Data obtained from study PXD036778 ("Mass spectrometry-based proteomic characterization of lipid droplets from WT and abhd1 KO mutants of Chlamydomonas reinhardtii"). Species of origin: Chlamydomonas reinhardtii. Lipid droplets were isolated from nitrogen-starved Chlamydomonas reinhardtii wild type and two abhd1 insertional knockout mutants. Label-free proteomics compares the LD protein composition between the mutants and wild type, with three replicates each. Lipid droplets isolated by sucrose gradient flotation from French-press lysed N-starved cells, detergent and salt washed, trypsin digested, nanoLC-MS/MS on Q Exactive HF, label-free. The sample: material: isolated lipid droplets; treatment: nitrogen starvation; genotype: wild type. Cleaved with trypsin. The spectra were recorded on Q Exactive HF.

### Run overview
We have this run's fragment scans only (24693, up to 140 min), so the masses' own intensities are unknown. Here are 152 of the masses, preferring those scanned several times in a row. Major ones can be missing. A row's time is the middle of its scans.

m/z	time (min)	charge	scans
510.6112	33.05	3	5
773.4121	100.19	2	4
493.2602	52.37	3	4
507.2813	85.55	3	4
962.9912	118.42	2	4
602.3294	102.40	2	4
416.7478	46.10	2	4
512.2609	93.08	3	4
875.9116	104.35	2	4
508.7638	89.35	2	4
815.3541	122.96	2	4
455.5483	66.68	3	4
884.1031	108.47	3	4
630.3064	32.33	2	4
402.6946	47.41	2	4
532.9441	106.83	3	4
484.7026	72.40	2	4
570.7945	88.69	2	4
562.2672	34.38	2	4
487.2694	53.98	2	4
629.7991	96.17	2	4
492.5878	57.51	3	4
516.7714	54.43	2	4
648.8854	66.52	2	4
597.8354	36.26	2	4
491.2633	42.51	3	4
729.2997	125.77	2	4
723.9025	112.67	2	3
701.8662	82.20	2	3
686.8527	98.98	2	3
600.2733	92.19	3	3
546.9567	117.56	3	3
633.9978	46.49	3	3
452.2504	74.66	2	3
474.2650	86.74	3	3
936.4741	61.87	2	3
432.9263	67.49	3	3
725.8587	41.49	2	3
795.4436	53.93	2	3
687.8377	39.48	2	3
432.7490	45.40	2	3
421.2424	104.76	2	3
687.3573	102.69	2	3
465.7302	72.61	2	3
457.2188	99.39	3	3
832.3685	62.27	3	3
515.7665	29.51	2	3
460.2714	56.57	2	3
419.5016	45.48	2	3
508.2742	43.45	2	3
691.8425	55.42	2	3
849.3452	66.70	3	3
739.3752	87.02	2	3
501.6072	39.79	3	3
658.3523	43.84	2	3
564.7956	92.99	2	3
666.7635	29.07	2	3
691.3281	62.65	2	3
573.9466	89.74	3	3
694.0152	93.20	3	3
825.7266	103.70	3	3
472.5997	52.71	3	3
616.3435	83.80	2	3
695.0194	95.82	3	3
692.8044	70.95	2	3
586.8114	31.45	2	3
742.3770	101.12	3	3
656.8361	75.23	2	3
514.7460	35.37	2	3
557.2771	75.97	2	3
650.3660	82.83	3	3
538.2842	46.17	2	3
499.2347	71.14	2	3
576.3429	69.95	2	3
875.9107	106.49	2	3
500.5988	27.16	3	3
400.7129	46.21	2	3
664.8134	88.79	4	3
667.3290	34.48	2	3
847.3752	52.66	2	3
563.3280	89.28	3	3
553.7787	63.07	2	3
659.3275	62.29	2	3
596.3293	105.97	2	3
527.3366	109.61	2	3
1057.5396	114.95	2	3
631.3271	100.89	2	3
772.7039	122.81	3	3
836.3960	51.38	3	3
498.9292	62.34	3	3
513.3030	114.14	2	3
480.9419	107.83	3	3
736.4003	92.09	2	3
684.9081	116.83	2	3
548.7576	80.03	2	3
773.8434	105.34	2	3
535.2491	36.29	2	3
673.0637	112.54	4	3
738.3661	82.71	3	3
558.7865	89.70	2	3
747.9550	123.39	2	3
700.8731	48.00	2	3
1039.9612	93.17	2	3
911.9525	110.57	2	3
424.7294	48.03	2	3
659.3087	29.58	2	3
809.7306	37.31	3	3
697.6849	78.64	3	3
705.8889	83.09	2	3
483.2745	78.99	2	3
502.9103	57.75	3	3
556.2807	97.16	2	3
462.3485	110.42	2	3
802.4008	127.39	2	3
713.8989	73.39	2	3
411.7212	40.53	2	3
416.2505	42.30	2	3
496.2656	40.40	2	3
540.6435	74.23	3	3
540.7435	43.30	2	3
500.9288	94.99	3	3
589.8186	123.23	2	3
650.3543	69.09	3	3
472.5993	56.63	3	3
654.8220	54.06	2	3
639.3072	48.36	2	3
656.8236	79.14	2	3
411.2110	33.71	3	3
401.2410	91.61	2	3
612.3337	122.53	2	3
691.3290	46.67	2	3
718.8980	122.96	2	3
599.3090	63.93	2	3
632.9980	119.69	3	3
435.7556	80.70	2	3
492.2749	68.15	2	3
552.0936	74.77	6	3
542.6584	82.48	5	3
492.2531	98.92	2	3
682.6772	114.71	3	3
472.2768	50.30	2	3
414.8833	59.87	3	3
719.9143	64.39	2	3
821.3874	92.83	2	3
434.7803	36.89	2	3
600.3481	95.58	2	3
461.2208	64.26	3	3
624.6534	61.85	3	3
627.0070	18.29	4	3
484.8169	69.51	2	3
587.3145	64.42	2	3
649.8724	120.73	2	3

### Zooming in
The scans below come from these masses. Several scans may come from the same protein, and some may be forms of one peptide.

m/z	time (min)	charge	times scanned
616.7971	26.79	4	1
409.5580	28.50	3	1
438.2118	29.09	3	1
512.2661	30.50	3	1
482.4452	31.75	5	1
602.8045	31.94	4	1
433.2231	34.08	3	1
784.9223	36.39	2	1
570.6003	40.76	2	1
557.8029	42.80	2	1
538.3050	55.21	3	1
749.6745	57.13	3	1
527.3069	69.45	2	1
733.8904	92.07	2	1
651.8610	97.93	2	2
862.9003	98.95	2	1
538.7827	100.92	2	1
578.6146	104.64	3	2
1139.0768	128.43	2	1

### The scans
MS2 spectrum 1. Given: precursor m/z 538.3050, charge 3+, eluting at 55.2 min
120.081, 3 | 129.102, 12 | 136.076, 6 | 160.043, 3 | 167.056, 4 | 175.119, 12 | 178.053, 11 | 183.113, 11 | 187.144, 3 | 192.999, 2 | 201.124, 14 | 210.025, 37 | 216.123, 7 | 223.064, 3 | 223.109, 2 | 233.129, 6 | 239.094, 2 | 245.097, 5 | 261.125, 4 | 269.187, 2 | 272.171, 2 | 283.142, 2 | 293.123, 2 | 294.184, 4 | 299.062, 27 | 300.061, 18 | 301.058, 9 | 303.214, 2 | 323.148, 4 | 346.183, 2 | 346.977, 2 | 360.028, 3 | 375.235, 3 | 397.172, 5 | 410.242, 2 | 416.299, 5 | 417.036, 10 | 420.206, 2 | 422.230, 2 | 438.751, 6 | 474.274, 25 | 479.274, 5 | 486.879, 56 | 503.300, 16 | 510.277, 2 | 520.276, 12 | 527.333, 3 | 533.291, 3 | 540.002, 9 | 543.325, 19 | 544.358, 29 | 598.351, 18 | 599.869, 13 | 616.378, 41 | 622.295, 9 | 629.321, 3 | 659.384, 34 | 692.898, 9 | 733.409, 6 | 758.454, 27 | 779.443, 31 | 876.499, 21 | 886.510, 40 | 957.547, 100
Top candidate: EVADLKAQVDQLKR (prob. 99%)
Assignments: 175.12 is y1; 201.12 is a2; 303.21 is y2; 397.17 is b4-H2O; 416.30 is y3; 479.27 is y8(2+); 527.33 is y4-NH3; 543.33 is y9(2+); 544.36 is y4; 599.87 is y10(2+); 659.38 is y5; 692.90 is y12(2+); 758.45 is y6; 886.51 is y7; 957.55 is y8

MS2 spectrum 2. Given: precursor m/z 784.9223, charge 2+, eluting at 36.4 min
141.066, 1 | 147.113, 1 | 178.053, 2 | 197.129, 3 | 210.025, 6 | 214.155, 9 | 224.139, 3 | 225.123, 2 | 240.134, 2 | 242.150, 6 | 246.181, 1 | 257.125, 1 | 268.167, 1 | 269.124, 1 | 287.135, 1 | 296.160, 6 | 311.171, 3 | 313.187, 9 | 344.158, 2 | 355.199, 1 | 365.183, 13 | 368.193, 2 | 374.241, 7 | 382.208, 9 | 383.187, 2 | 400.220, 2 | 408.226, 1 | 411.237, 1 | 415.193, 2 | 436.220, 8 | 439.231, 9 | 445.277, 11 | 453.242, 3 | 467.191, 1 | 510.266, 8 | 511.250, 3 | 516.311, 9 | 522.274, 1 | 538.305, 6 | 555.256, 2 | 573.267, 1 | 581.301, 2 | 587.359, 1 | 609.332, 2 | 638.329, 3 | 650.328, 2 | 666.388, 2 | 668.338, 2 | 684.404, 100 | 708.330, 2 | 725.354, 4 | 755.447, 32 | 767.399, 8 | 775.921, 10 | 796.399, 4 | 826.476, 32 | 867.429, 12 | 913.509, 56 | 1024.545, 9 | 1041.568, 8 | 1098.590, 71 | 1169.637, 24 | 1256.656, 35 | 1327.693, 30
Top candidate: QLASAGQSAAPAAAGAVK (prob. 99%)
Assignments: 147.11 is y1; 214.16 is a2; 224.14 is b2-H2O; 225.12 is b2-NH3; 240.13 is int(AAP); 242.15 is b2; 246.18 is y2; 257.13 is int(AGQ); 269.12 is int(QSA-H2O); 287.14 is int(QSA); 296.16 is b3-NH3; 311.17 is int(AAPA); 313.19 is b3; 344.16 is int(SAGQ); 368.19 is int(PAAAG); 374.24 is y4; 382.21 is b4-H2O; 383.19 is b4-NH3; 400.22 is b4; 439.23 is int(PAAAGA); 445.28 is y5; 453.24 is b5-H2O; 510.27 is b6-H2O; 511.25 is b6-NH3; 516.31 is y6; 587.36 is y7; 638.33 is b7-H2O; 684.40 is y8; 725.35 is b8-H2O; 755.45 is y9; 775.92 is precursor-H2O(2+); 796.40 is b9-H2O; 826.48 is y10; 867.43 is b10-H2O; 913.51 is y11; 1024.55 is y12-NH3; 1041.57 is y12; 1098.59 is y13; 1169.64 is y14; 1256.66 is y15; 1327.69 is y16

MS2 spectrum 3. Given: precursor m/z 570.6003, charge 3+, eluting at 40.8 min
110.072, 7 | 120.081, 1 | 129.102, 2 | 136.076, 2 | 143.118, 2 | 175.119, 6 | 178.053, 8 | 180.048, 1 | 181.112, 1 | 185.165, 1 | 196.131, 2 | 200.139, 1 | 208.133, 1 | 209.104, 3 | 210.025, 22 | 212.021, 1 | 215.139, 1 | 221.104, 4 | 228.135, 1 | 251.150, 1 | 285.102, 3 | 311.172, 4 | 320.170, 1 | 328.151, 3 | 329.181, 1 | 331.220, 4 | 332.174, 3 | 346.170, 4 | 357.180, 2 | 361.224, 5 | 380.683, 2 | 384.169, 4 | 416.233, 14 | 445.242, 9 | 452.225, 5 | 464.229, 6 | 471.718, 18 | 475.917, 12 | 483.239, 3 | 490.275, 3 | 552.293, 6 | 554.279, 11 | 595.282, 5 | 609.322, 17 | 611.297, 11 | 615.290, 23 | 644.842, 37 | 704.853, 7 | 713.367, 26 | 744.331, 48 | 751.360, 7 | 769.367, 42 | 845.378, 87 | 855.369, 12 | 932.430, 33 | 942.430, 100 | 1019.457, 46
Top candidate: M[+15.9949]HVVAHSYGTFMASR (prob. 99%)
Assignments: 110.07 is imm H; 120.08 is imm F; 136.08 is imm Y; 175.12 is y1; 221.10 is b2-CH4SO; 285.10 is b2; 320.17 is b3-CH4SO; 346.17 is b6(2+); 380.68 is b7-H2O(2+); 384.17 is b3; 464.23 is y4; 483.24 is b4; 490.28 is b5-CH4SO; 554.28 is b5; 611.30 is y5; 751.36 is y7-H2O; 769.37 is y7; 932.43 is y8; 1019.46 is y9

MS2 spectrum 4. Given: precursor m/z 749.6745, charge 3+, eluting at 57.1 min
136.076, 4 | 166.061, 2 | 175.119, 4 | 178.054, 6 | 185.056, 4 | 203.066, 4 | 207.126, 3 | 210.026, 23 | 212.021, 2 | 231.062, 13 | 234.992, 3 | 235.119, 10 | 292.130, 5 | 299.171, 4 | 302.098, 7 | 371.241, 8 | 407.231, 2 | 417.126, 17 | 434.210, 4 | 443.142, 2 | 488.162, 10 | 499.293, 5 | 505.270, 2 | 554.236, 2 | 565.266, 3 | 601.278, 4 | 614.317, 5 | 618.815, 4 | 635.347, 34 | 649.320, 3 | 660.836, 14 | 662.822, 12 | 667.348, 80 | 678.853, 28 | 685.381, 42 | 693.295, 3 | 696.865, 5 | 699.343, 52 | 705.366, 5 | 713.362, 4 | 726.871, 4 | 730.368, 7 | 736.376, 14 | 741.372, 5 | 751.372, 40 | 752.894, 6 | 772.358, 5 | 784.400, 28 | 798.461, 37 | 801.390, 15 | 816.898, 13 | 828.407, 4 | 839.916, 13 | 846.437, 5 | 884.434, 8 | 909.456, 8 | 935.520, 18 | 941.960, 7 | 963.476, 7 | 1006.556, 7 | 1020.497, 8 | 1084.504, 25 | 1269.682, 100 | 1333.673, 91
Top candidate: DDADAQPHPM[+15.9949]M[+15.9949]AHLWQPVR (prob. 99%)
Assignments: 175.12 is y1; 203.07 is a2; 231.06 is b2; 302.10 is b3; 371.24 is y3; 417.13 is b4; 488.16 is b5; 499.29 is y4; 667.35 is y11-CH4SO(2+); 685.38 is y5; 699.34 is y11(2+); 798.46 is y6; 935.52 is y7; 1006.56 is y8

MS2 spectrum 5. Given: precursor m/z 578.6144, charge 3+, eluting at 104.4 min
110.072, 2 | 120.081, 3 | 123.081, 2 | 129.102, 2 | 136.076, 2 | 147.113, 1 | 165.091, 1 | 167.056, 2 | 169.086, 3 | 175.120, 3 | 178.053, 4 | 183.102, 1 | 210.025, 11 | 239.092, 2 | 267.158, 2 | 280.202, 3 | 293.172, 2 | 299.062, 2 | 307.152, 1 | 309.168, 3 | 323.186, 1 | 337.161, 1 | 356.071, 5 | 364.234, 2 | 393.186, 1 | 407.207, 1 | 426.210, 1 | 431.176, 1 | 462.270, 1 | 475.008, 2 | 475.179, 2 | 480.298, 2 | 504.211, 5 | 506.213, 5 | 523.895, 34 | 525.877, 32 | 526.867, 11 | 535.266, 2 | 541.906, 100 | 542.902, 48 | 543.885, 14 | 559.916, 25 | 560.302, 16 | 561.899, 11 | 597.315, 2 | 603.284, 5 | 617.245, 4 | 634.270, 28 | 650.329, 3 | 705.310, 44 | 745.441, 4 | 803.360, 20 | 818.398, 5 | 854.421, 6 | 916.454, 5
Top candidate: M[+15.9949]VQEVAELIAGAC[+57.0215]GGGR (prob. 99%)
Assignments: 175.12 is y1; 504.21 is b4; 506.21 is y5; 603.28 is b5; 617.25 is y7-NH3; 634.27 is y7; 705.31 is y8; 803.36 is b7; 818.40 is y9; 916.45 is b8

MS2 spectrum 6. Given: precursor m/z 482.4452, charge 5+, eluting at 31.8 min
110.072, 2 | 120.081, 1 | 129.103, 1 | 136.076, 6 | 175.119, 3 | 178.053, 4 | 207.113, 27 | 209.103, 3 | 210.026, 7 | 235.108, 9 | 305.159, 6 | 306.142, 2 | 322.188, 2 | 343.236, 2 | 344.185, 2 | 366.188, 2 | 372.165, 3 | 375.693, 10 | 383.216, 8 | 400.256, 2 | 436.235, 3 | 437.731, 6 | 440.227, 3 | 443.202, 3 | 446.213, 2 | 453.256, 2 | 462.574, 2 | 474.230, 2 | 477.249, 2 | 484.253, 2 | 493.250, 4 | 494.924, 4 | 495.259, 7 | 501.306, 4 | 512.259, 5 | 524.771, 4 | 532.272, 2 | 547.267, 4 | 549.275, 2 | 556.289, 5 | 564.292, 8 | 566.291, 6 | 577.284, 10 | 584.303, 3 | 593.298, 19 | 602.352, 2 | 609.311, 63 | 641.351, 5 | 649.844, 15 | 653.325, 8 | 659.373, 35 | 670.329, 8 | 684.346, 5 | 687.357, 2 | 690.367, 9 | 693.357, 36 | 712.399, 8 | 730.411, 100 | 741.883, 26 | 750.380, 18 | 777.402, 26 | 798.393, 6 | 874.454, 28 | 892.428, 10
Top candidate: AYAHLNQQPSLHRPADPEHAR (prob. 99%)
Assignments: 110.07 is imm H; 136.08 is imm Y; 175.12 is y1; 207.11 is a2; 209.10 is int(AH); 235.11 is b2; 305.16 is y5(2+); 306.14 is b3; 322.19 is int(AHL); 366.19 is y3-NH3; 372.17 is int(YAH); 383.22 is y3; 436.24 is int(AHLN); 440.23 is int(RPAD); 443.20 is b4; 462.57 is y12(3+); 484.25 is int(LNQQ); 493.25 is int(HLNQ); 494.92 is y13(3+); 495.26 is y13(3+) isotope; 512.26 is y4; 524.77 is y9(2+); 556.29 is b5; 593.30 is y10(2+); 609.31 is y5; 649.84 is y11(2+); 670.33 is b6; 684.35 is y12-H2O(2+); 693.36 is y12(2+); 741.88 is y13(2+); 750.38 is b13-NH3(2+); 798.39 is b7; 892.43 is y8
Another precursor seems to contribute: SFAGTTGPVK (2+), giving 343.24 is y3; 400.26 is y4; 501.31 is y5; 602.35 is y6; 659.37 is y7; 730.41 is y8

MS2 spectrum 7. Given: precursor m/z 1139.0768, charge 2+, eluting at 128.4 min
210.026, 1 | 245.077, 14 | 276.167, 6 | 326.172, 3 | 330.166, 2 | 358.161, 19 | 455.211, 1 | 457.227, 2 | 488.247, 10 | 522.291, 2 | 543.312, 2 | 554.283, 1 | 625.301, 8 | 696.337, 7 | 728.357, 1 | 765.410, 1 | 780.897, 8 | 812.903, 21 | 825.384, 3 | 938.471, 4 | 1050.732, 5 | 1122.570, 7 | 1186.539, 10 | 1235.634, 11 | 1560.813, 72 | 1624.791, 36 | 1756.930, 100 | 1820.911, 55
Top candidate: DELVPVPEVLTM[+15.9949]LEAHPDTR (prob. 99%)
Assignments: 245.08 is b2; 276.17 is y2; 326.17 is int(VPE); 330.17 is a3; 358.16 is b3; 457.23 is b4; 488.25 is y4; 522.29 is int(PVPEV); 554.28 is b5; 625.30 is y5; 696.34 is y6; 812.90 is y14(2+); 825.38 is y7; 938.47 is y8; 1186.54 is y10; 1235.63 is y11-CH4SO; 1624.79 is y14; 1756.93 is y16-CH4SO; 1820.91 is y16

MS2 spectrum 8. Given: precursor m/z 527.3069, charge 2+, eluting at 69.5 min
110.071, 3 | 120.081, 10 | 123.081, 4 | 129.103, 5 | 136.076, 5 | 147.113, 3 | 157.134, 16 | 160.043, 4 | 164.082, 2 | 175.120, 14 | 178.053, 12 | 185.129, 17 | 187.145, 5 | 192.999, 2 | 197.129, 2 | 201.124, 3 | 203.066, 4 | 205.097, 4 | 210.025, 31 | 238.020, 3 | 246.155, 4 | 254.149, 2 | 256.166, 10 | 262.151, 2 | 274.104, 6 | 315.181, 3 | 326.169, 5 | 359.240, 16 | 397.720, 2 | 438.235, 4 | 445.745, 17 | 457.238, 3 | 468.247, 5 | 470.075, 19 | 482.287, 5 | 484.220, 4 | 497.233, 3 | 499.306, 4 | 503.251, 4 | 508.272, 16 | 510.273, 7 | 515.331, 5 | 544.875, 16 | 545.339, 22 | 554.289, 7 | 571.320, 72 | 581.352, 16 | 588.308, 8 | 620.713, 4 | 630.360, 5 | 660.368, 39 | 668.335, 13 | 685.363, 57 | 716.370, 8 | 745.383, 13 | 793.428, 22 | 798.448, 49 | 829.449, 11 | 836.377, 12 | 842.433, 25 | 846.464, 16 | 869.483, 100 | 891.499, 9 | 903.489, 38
Top candidate: ALALNPDLAR (prob. 99%)
Assignments: 157.13 is a2; 175.12 is y1; 185.13 is b2; 246.16 is y2; 256.17 is b3; 326.17 is int(PDL); 359.24 is y3; 457.24 is y4-NH3; 554.29 is y5-NH3; 571.32 is y5; 668.34 is y6-NH3; 685.36 is y6; 798.45 is y7; 869.48 is y8

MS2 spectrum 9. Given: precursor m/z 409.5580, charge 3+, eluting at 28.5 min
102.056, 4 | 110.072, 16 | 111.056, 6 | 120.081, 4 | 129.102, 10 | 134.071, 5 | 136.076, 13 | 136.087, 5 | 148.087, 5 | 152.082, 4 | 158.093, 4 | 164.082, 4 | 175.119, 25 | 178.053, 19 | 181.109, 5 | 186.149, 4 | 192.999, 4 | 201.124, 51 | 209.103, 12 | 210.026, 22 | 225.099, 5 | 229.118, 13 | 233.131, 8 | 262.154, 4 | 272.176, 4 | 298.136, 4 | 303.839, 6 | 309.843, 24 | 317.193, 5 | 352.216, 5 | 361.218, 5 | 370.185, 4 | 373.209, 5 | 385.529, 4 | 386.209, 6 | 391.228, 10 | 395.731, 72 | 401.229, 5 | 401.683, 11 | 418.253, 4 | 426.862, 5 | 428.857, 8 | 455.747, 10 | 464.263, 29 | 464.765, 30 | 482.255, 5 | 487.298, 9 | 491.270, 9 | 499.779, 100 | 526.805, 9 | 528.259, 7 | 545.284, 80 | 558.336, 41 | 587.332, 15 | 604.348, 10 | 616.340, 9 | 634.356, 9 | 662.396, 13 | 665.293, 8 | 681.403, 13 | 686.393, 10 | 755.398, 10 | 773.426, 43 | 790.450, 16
Top candidate: DLAHSVSVSRR (prob. 99%)
Assignments: 110.07 is imm H; 158.09 is y1-NH3; 175.12 is y1; 181.11 is int(AH-CO); 201.12 is a2; 209.10 is int(AH); 225.10 is int(HS); 229.12 is b2; 309.84 is y8(3+); 352.22 is y6(2+); 373.21 is int(SVSV); 395.73 is y7(2+); 401.23 is y3-NH3; 418.25 is y3; 455.75 is y8-NH3(2+); 464.26 is y8(2+); 464.77 is y8(2+) isotope; 491.27 is y9-NH3(2+); 499.78 is y9(2+); 587.33 is y5-NH3; 604.35 is y5; 686.39 is y6-NH3; 773.43 is y7-NH3; 790.45 is y7

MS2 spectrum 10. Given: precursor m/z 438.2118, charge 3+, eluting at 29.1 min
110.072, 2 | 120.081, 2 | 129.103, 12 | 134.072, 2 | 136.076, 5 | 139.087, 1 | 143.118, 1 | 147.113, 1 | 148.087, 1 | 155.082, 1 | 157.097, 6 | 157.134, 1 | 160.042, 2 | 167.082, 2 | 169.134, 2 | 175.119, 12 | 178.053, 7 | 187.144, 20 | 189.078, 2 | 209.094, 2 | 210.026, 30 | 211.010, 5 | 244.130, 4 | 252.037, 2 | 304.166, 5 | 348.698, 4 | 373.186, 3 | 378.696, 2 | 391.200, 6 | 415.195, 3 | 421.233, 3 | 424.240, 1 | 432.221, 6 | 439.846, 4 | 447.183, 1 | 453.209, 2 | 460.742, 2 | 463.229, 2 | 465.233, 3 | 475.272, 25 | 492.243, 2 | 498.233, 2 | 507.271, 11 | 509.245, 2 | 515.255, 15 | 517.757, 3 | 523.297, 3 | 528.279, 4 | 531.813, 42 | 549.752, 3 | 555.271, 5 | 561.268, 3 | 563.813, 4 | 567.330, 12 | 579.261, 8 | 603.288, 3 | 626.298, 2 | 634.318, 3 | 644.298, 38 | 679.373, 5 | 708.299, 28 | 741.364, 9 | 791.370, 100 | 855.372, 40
Top candidate: TLDKFEM[+15.9949]QER (prob. 99%)
Assignments: 120.08 is imm F; 175.12 is y1; 187.14 is a2; 304.17 is y2; 391.20 is int(DKF); 415.20 is y3-NH3; 432.22 is y3; 492.24 is y7(2+); 549.75 is y8(2+); 579.26 is y4; 708.30 is y5; 791.37 is y6-CH4SO; 855.37 is y6

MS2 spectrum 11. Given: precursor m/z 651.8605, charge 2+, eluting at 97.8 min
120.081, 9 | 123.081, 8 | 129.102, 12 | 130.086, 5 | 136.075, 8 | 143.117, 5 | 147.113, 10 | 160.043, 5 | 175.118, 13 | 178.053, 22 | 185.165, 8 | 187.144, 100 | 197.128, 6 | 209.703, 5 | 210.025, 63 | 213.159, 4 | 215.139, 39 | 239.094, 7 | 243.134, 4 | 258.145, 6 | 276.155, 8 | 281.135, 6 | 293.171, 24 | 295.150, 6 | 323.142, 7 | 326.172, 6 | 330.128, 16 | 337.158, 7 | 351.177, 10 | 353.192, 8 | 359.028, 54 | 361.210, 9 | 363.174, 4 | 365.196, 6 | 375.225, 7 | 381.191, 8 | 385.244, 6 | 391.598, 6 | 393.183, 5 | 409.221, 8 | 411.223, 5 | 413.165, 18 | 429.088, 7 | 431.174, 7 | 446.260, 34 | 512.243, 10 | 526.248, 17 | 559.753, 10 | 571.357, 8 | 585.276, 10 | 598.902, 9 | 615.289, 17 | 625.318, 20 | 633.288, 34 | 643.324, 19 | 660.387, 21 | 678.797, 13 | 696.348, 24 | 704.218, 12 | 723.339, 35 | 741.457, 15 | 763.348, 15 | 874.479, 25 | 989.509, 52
Top candidate: TIVDDVTIAVEK (prob. 99%)
Assignments: 129.10 is y1-H2O; 130.09 is y1-NH3; 147.11 is y1; 187.14 is a2; 197.13 is b2-H2O; 215.14 is b2; 258.15 is y2-H2O; 276.16 is y2; 330.13 is int(VDD); 375.23 is y3; 385.24 is int(VTIA); 411.22 is b4-H2O; 431.17 is int(DDVT); 446.26 is y4; 526.25 is b5-H2O; 625.32 is b6-H2O; 643.32 is b6; 660.39 is y6; 741.46 is y7-H2O; 874.48 is y8; 989.51 is y9

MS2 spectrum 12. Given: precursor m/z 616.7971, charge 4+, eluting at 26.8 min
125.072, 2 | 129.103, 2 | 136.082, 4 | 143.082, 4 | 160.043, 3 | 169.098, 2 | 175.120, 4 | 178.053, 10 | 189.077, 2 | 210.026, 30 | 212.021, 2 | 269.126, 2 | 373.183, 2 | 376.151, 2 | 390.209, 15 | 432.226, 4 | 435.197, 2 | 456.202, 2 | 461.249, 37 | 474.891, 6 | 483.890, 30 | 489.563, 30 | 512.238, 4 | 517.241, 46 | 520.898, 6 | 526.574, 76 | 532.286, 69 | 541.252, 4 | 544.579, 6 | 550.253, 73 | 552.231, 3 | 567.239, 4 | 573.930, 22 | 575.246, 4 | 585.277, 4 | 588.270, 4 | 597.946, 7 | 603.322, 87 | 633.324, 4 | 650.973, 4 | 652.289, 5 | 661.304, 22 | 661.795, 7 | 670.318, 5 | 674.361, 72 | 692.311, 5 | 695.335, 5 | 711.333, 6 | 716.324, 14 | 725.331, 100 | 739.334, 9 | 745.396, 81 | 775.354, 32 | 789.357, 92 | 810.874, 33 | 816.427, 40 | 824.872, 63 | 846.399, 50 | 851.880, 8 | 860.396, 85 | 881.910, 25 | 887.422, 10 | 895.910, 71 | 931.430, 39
Top candidate: no reliable match

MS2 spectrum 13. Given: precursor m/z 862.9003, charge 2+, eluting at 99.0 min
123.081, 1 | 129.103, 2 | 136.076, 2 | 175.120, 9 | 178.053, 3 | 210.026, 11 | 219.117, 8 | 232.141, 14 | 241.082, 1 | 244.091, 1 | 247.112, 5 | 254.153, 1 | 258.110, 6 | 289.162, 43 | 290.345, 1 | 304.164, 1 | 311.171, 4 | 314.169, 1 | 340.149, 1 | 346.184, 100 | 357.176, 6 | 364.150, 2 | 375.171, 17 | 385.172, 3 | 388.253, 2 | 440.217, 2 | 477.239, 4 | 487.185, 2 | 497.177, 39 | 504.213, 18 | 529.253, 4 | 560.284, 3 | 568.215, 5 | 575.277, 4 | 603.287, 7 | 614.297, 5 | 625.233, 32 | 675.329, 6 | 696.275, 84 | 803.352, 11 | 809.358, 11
Compared with scan 5, this peptide measures about 9.04 Da lighter. Shared peaks include that scan's b4, b5 and y1. Shifted by that mass: that scan's y5 to 497.18, y7 to 625.23, y8 to 696.28, y9 to 809.36.
Top candidate: M[+15.9949]VQEVAELIAGAC[+47.9847]GGGR (prob. 90%)
Assignments: 175.12 is y1; 219.12 is a2; 232.14 is y2; 247.11 is b2; 258.11 is int(QE); 289.16 is y3; 311.17 is b3-CH4SO; 314.17 is int(AEL); 346.18 is y4; 357.18 is int(VQE); 375.17 is b3; 440.22 is b4-CH4SO; 487.19 is b4-NH3; 497.18 is y5; 504.21 is b4; 568.22 is y6; 603.29 is b5; 625.23 is y7; 696.28 is y8; 809.36 is y9

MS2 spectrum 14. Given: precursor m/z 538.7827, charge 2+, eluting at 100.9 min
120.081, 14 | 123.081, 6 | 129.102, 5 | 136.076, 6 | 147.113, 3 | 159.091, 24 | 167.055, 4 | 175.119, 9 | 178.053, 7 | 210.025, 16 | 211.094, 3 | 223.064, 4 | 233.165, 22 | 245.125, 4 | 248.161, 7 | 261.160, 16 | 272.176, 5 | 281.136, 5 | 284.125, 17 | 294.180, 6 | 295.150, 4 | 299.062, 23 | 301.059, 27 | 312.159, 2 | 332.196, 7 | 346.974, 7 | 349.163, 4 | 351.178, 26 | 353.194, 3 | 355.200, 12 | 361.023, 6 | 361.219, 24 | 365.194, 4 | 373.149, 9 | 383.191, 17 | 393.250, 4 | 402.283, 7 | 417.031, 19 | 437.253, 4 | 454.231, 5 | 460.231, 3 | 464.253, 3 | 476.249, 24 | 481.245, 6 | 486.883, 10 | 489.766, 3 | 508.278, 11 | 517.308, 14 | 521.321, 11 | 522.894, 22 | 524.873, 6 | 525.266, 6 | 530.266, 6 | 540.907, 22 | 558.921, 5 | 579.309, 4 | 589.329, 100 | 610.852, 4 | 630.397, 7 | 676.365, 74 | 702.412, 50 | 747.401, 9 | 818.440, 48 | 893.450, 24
Top candidate: unknown
Several fragments fit a peptide of similar m/z: ADWILDVSR (2+), giving 175.12 is y1; 361.22 is y3; 373.15 is b3; 476.25 is y4; 589.33 is y5; 702.41 is y6

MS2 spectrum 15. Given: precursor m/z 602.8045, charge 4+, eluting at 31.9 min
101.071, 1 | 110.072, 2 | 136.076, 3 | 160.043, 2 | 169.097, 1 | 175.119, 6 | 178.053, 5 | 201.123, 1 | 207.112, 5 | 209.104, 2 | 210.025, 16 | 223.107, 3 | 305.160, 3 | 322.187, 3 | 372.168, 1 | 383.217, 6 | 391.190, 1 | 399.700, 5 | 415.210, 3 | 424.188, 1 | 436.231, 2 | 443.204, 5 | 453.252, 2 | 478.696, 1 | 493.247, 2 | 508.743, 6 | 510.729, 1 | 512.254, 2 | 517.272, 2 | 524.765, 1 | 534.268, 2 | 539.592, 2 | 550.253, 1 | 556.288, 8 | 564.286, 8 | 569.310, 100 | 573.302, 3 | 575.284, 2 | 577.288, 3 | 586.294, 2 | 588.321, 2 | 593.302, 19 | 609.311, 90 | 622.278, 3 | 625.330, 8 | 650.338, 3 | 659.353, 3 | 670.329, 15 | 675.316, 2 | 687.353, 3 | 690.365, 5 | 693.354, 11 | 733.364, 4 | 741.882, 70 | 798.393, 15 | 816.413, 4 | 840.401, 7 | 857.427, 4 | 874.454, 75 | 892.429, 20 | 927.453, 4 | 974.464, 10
The same neutral mass as scan 6, at another charge and at about the same time. Recurring here: that scan's y4, y5, y5(2+), y8, y9(2+), y10(2+), y12(2+) and y13(2+).
Top candidate: AYAHLNQQPSLHRPADPEHAR (prob. 99%)
Assignments: 101.07 is imm Q; 110.07 is imm H; 136.08 is imm Y; 169.10 is int(PA); 175.12 is y1; 201.12 is int(SL); 207.11 is a2; 209.10 is int(AH); 305.16 is y5(2+); 322.19 is int(AHL); 372.17 is int(YAH); 383.22 is y3; 391.19 is b7-NH3(2+); 399.70 is b7(2+); 415.21 is a4; 436.23 is int(AHLN); 443.20 is b4; 512.25 is y4; 524.77 is y9(2+); 556.29 is b5; 593.30 is y10(2+); 609.31 is y5; 670.33 is b6; 693.35 is y12(2+); 733.36 is y13-NH3(2+); 741.88 is y13(2+); 798.39 is b7; 892.43 is y8

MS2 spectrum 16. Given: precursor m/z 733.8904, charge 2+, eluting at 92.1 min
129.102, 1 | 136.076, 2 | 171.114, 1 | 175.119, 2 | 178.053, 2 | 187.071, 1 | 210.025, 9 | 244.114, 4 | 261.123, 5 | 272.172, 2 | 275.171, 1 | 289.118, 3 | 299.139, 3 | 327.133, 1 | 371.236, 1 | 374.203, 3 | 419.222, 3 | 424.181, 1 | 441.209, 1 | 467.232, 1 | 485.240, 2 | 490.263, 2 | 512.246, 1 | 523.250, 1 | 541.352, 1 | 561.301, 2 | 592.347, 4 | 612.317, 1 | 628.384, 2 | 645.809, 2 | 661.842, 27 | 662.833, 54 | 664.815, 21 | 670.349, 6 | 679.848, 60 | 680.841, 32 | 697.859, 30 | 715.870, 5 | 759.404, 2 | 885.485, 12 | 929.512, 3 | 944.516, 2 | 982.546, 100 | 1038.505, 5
Top candidate: LGEGQPWASAVVPR (prob. 99%)
Assignments: 171.11 is b2; 175.12 is y1; 272.17 is y2; 371.24 is y3; 467.23 is b5-H2O; 485.24 is b5; 541.35 is y5; 612.32 is int(PWASAV); 628.38 is y6; 885.49 is y8; 982.55 is y9

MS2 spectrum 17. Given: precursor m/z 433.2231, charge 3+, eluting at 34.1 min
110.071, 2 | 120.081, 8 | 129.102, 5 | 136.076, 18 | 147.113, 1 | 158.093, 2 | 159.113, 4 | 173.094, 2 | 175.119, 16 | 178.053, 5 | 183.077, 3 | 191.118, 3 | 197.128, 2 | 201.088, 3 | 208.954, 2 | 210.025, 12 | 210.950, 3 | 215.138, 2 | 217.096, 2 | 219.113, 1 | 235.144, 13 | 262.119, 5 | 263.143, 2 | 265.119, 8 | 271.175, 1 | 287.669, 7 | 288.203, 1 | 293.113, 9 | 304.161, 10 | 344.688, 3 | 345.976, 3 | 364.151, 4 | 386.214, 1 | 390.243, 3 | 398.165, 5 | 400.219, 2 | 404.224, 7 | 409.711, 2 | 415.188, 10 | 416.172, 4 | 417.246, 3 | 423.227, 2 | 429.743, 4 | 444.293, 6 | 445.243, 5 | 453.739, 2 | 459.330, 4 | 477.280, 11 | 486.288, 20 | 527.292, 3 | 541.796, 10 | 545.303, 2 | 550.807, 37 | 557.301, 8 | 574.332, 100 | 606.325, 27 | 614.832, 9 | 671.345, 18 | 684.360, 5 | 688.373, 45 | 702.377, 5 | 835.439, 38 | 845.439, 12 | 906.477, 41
Top candidate: VYEAFNPSSKR (prob. 99%)
Assignments: 120.08 is imm F; 136.08 is imm Y; 158.09 is y1-NH3; 173.09 is int(EA-CO); 175.12 is y1; 183.08 is int(EA-H2O); 191.12 is int(AF-CO); 201.09 is int(EA); 219.11 is int(AF); 235.14 is a2; 262.12 is int(FN); 263.14 is b2; 265.12 is int(YE-CO); 287.67 is y5(2+); 293.11 is int(YE); 344.69 is y6(2+); 364.15 is int(YEA); 390.24 is y3; 400.22 is int(PSSK); 409.71 is y7-NH3(2+); 453.74 is y8(2+); 477.28 is y4; 557.30 is y5-NH3; 574.33 is y5; 671.35 is y6-NH3; 688.37 is y6; 835.44 is y7; 906.48 is y8

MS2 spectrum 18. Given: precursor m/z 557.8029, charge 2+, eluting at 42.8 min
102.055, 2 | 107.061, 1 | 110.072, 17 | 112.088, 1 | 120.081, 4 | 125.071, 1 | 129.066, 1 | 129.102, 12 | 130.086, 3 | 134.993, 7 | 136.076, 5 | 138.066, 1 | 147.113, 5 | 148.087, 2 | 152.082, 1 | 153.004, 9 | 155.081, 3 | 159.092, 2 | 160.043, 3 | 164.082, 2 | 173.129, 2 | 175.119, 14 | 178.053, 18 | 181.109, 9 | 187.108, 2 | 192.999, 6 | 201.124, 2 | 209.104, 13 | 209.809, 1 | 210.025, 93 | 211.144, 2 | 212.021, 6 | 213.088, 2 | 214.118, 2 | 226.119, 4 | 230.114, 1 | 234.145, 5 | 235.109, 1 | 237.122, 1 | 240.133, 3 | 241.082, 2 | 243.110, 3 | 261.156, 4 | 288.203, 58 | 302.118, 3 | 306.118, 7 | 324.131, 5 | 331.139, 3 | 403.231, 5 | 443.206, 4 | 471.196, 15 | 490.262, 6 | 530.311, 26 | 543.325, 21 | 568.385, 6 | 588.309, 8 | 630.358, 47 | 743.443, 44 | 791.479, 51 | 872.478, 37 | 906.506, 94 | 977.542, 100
Top candidate: HADFIKDLR (prob. 99%)
Assignments: 110.07 is imm H; 112.09 is imm R-NH3; 120.08 is imm F; 175.12 is y1; 181.11 is a2; 209.10 is b2; 288.20 is y2; 306.12 is b3-H2O; 324.13 is b3; 403.23 is y3; 443.21 is a4; 471.20 is b4; 791.48 is y6; 906.51 is y7; 977.54 is y8

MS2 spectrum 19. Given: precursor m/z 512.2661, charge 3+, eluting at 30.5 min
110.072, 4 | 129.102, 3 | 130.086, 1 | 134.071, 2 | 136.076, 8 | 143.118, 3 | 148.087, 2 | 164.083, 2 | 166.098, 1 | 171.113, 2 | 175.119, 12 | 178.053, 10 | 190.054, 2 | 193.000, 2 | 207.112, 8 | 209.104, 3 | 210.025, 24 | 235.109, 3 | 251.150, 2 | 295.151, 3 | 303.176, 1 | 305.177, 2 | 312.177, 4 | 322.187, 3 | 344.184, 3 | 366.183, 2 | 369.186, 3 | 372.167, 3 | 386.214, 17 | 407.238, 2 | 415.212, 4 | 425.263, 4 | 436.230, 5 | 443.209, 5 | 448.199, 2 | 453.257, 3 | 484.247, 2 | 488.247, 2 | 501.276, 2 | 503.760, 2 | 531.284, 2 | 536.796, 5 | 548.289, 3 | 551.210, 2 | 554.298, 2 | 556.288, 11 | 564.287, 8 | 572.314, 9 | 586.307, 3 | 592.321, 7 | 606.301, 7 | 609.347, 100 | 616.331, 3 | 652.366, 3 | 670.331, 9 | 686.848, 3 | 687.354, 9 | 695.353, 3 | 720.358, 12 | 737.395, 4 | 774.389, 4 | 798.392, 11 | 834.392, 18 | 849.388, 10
Compared with scan 15, this peptide measures about 873.41 Da lighter. The peaks in common include that scan's b4, b5, b6, b7 and y1. Shifted by that mass, divided by the ion's charge: that scan's y13(2+) to 305.18 (y5(2+) here).
Top candidate: AYAHLNQQPSLHR (prob. 99%)
Assignments: 110.07 is imm H; 136.08 is imm Y; 175.12 is y1; 207.11 is a2; 209.10 is int(AH); 235.11 is b2; 251.15 is int(HL); 295.15 is y2-NH3; 305.18 is y5(2+); 312.18 is y2; 322.19 is int(AHL); 372.17 is int(YAH); 415.21 is a4; 425.26 is y3; 436.23 is int(AHLN); 443.21 is b4; 556.29 is b5; 592.32 is y5-NH3; 609.35 is y5; 670.33 is b6; 737.40 is y6; 798.39 is b7

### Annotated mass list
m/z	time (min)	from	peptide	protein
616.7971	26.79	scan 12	no label	-
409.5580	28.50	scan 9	DLAHSVSVSRR	AB hydrolase-1 domain-containing protein (A0A2K3DNW7)
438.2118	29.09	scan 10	TLDKFEM[+15.9949]QER	PHOT
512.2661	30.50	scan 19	AYAHLNQQPSLHR	AB hydrolase-1 domain-containing protein (A0A2K3DNW7)
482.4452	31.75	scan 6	AYAHLNQQPSLHRPADPEHAR	AB hydrolase-1 domain-containing protein (A0A2K3DNW7)
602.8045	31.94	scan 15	AYAHLNQQPSLHRPADPEHAR	AB hydrolase-1 domain-containing protein (A0A2K3DNW7)
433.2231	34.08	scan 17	VYEAFNPSSKR	Uncharacterized protein (A8J6F2)
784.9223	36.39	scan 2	QLASAGQSAAPAAAGAVK	CHLREDRAFT_190403
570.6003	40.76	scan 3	M[+15.9949]HVVAHSYGTFMASR	AB hydrolase-1 domain-containing protein (A0A2K3DNW7)
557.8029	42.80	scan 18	HADFIKDLR	AB hydrolase-1 domain-containing protein (A0A2K3DNW7)
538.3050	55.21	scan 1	EVADLKAQVDQLKR	CHLREDRAFT_190403
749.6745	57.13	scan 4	DDADAQPHPM[+15.9949]M[+15.9949]AHLWQPVR	AB hydrolase-1 domain-containing protein (A0A2K3DNW7)
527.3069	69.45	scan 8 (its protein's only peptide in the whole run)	ALALNPDLAR	LrgB-like protein (A0A2K3DD95) (rests on one peptide)
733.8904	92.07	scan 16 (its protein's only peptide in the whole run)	LGEGQPWASAVVPR	Uncharacterized protein (A0A2K3D890) (rests on one peptide)
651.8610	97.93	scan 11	TIVDDVTIAVEK	PHOT
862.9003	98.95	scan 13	M[+15.9949]VQEVAELIAGAC[+47.9847]GGGR	AB hydrolase-1 domain-containing protein (A0A2K3DNW7)
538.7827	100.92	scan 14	no label	-
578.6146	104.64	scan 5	M[+15.9949]VQEVAELIAGAC[+57.0215]GGGR	AB hydrolase-1 domain-containing protein (A0A2K3DNW7)
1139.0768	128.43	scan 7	DELVPVPEVLTM[+15.9949]LEAHPDTR	AB hydrolase-1 domain-containing protein (A0A2K3DNW7)

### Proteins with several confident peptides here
- Scans 1 and 2: 2 peptides of Mitochondrial cardiolipin hydrolase (CHLREDRAFT_190403, A8IW99). These scans cover residues 23-54 of its 223 residues.
- Scans 3, 4, 5, 6, 7, 9, 13, 15, 18 and 19: 8 peptides of AB hydrolase-1 domain-containing protein (CHLRE_06g278119v5, A0A2K3DNW7). These scans cover residues 27-47, 129-147, 317-331, 381-391, 416-435, 444-452 and 457-473 of its 504 residues.
- Scans 10 and 11: 2 peptides of Phototropin (PHOT, Q8LPD9). These scans cover residues 155-166 and 434-443 of its 749 residues.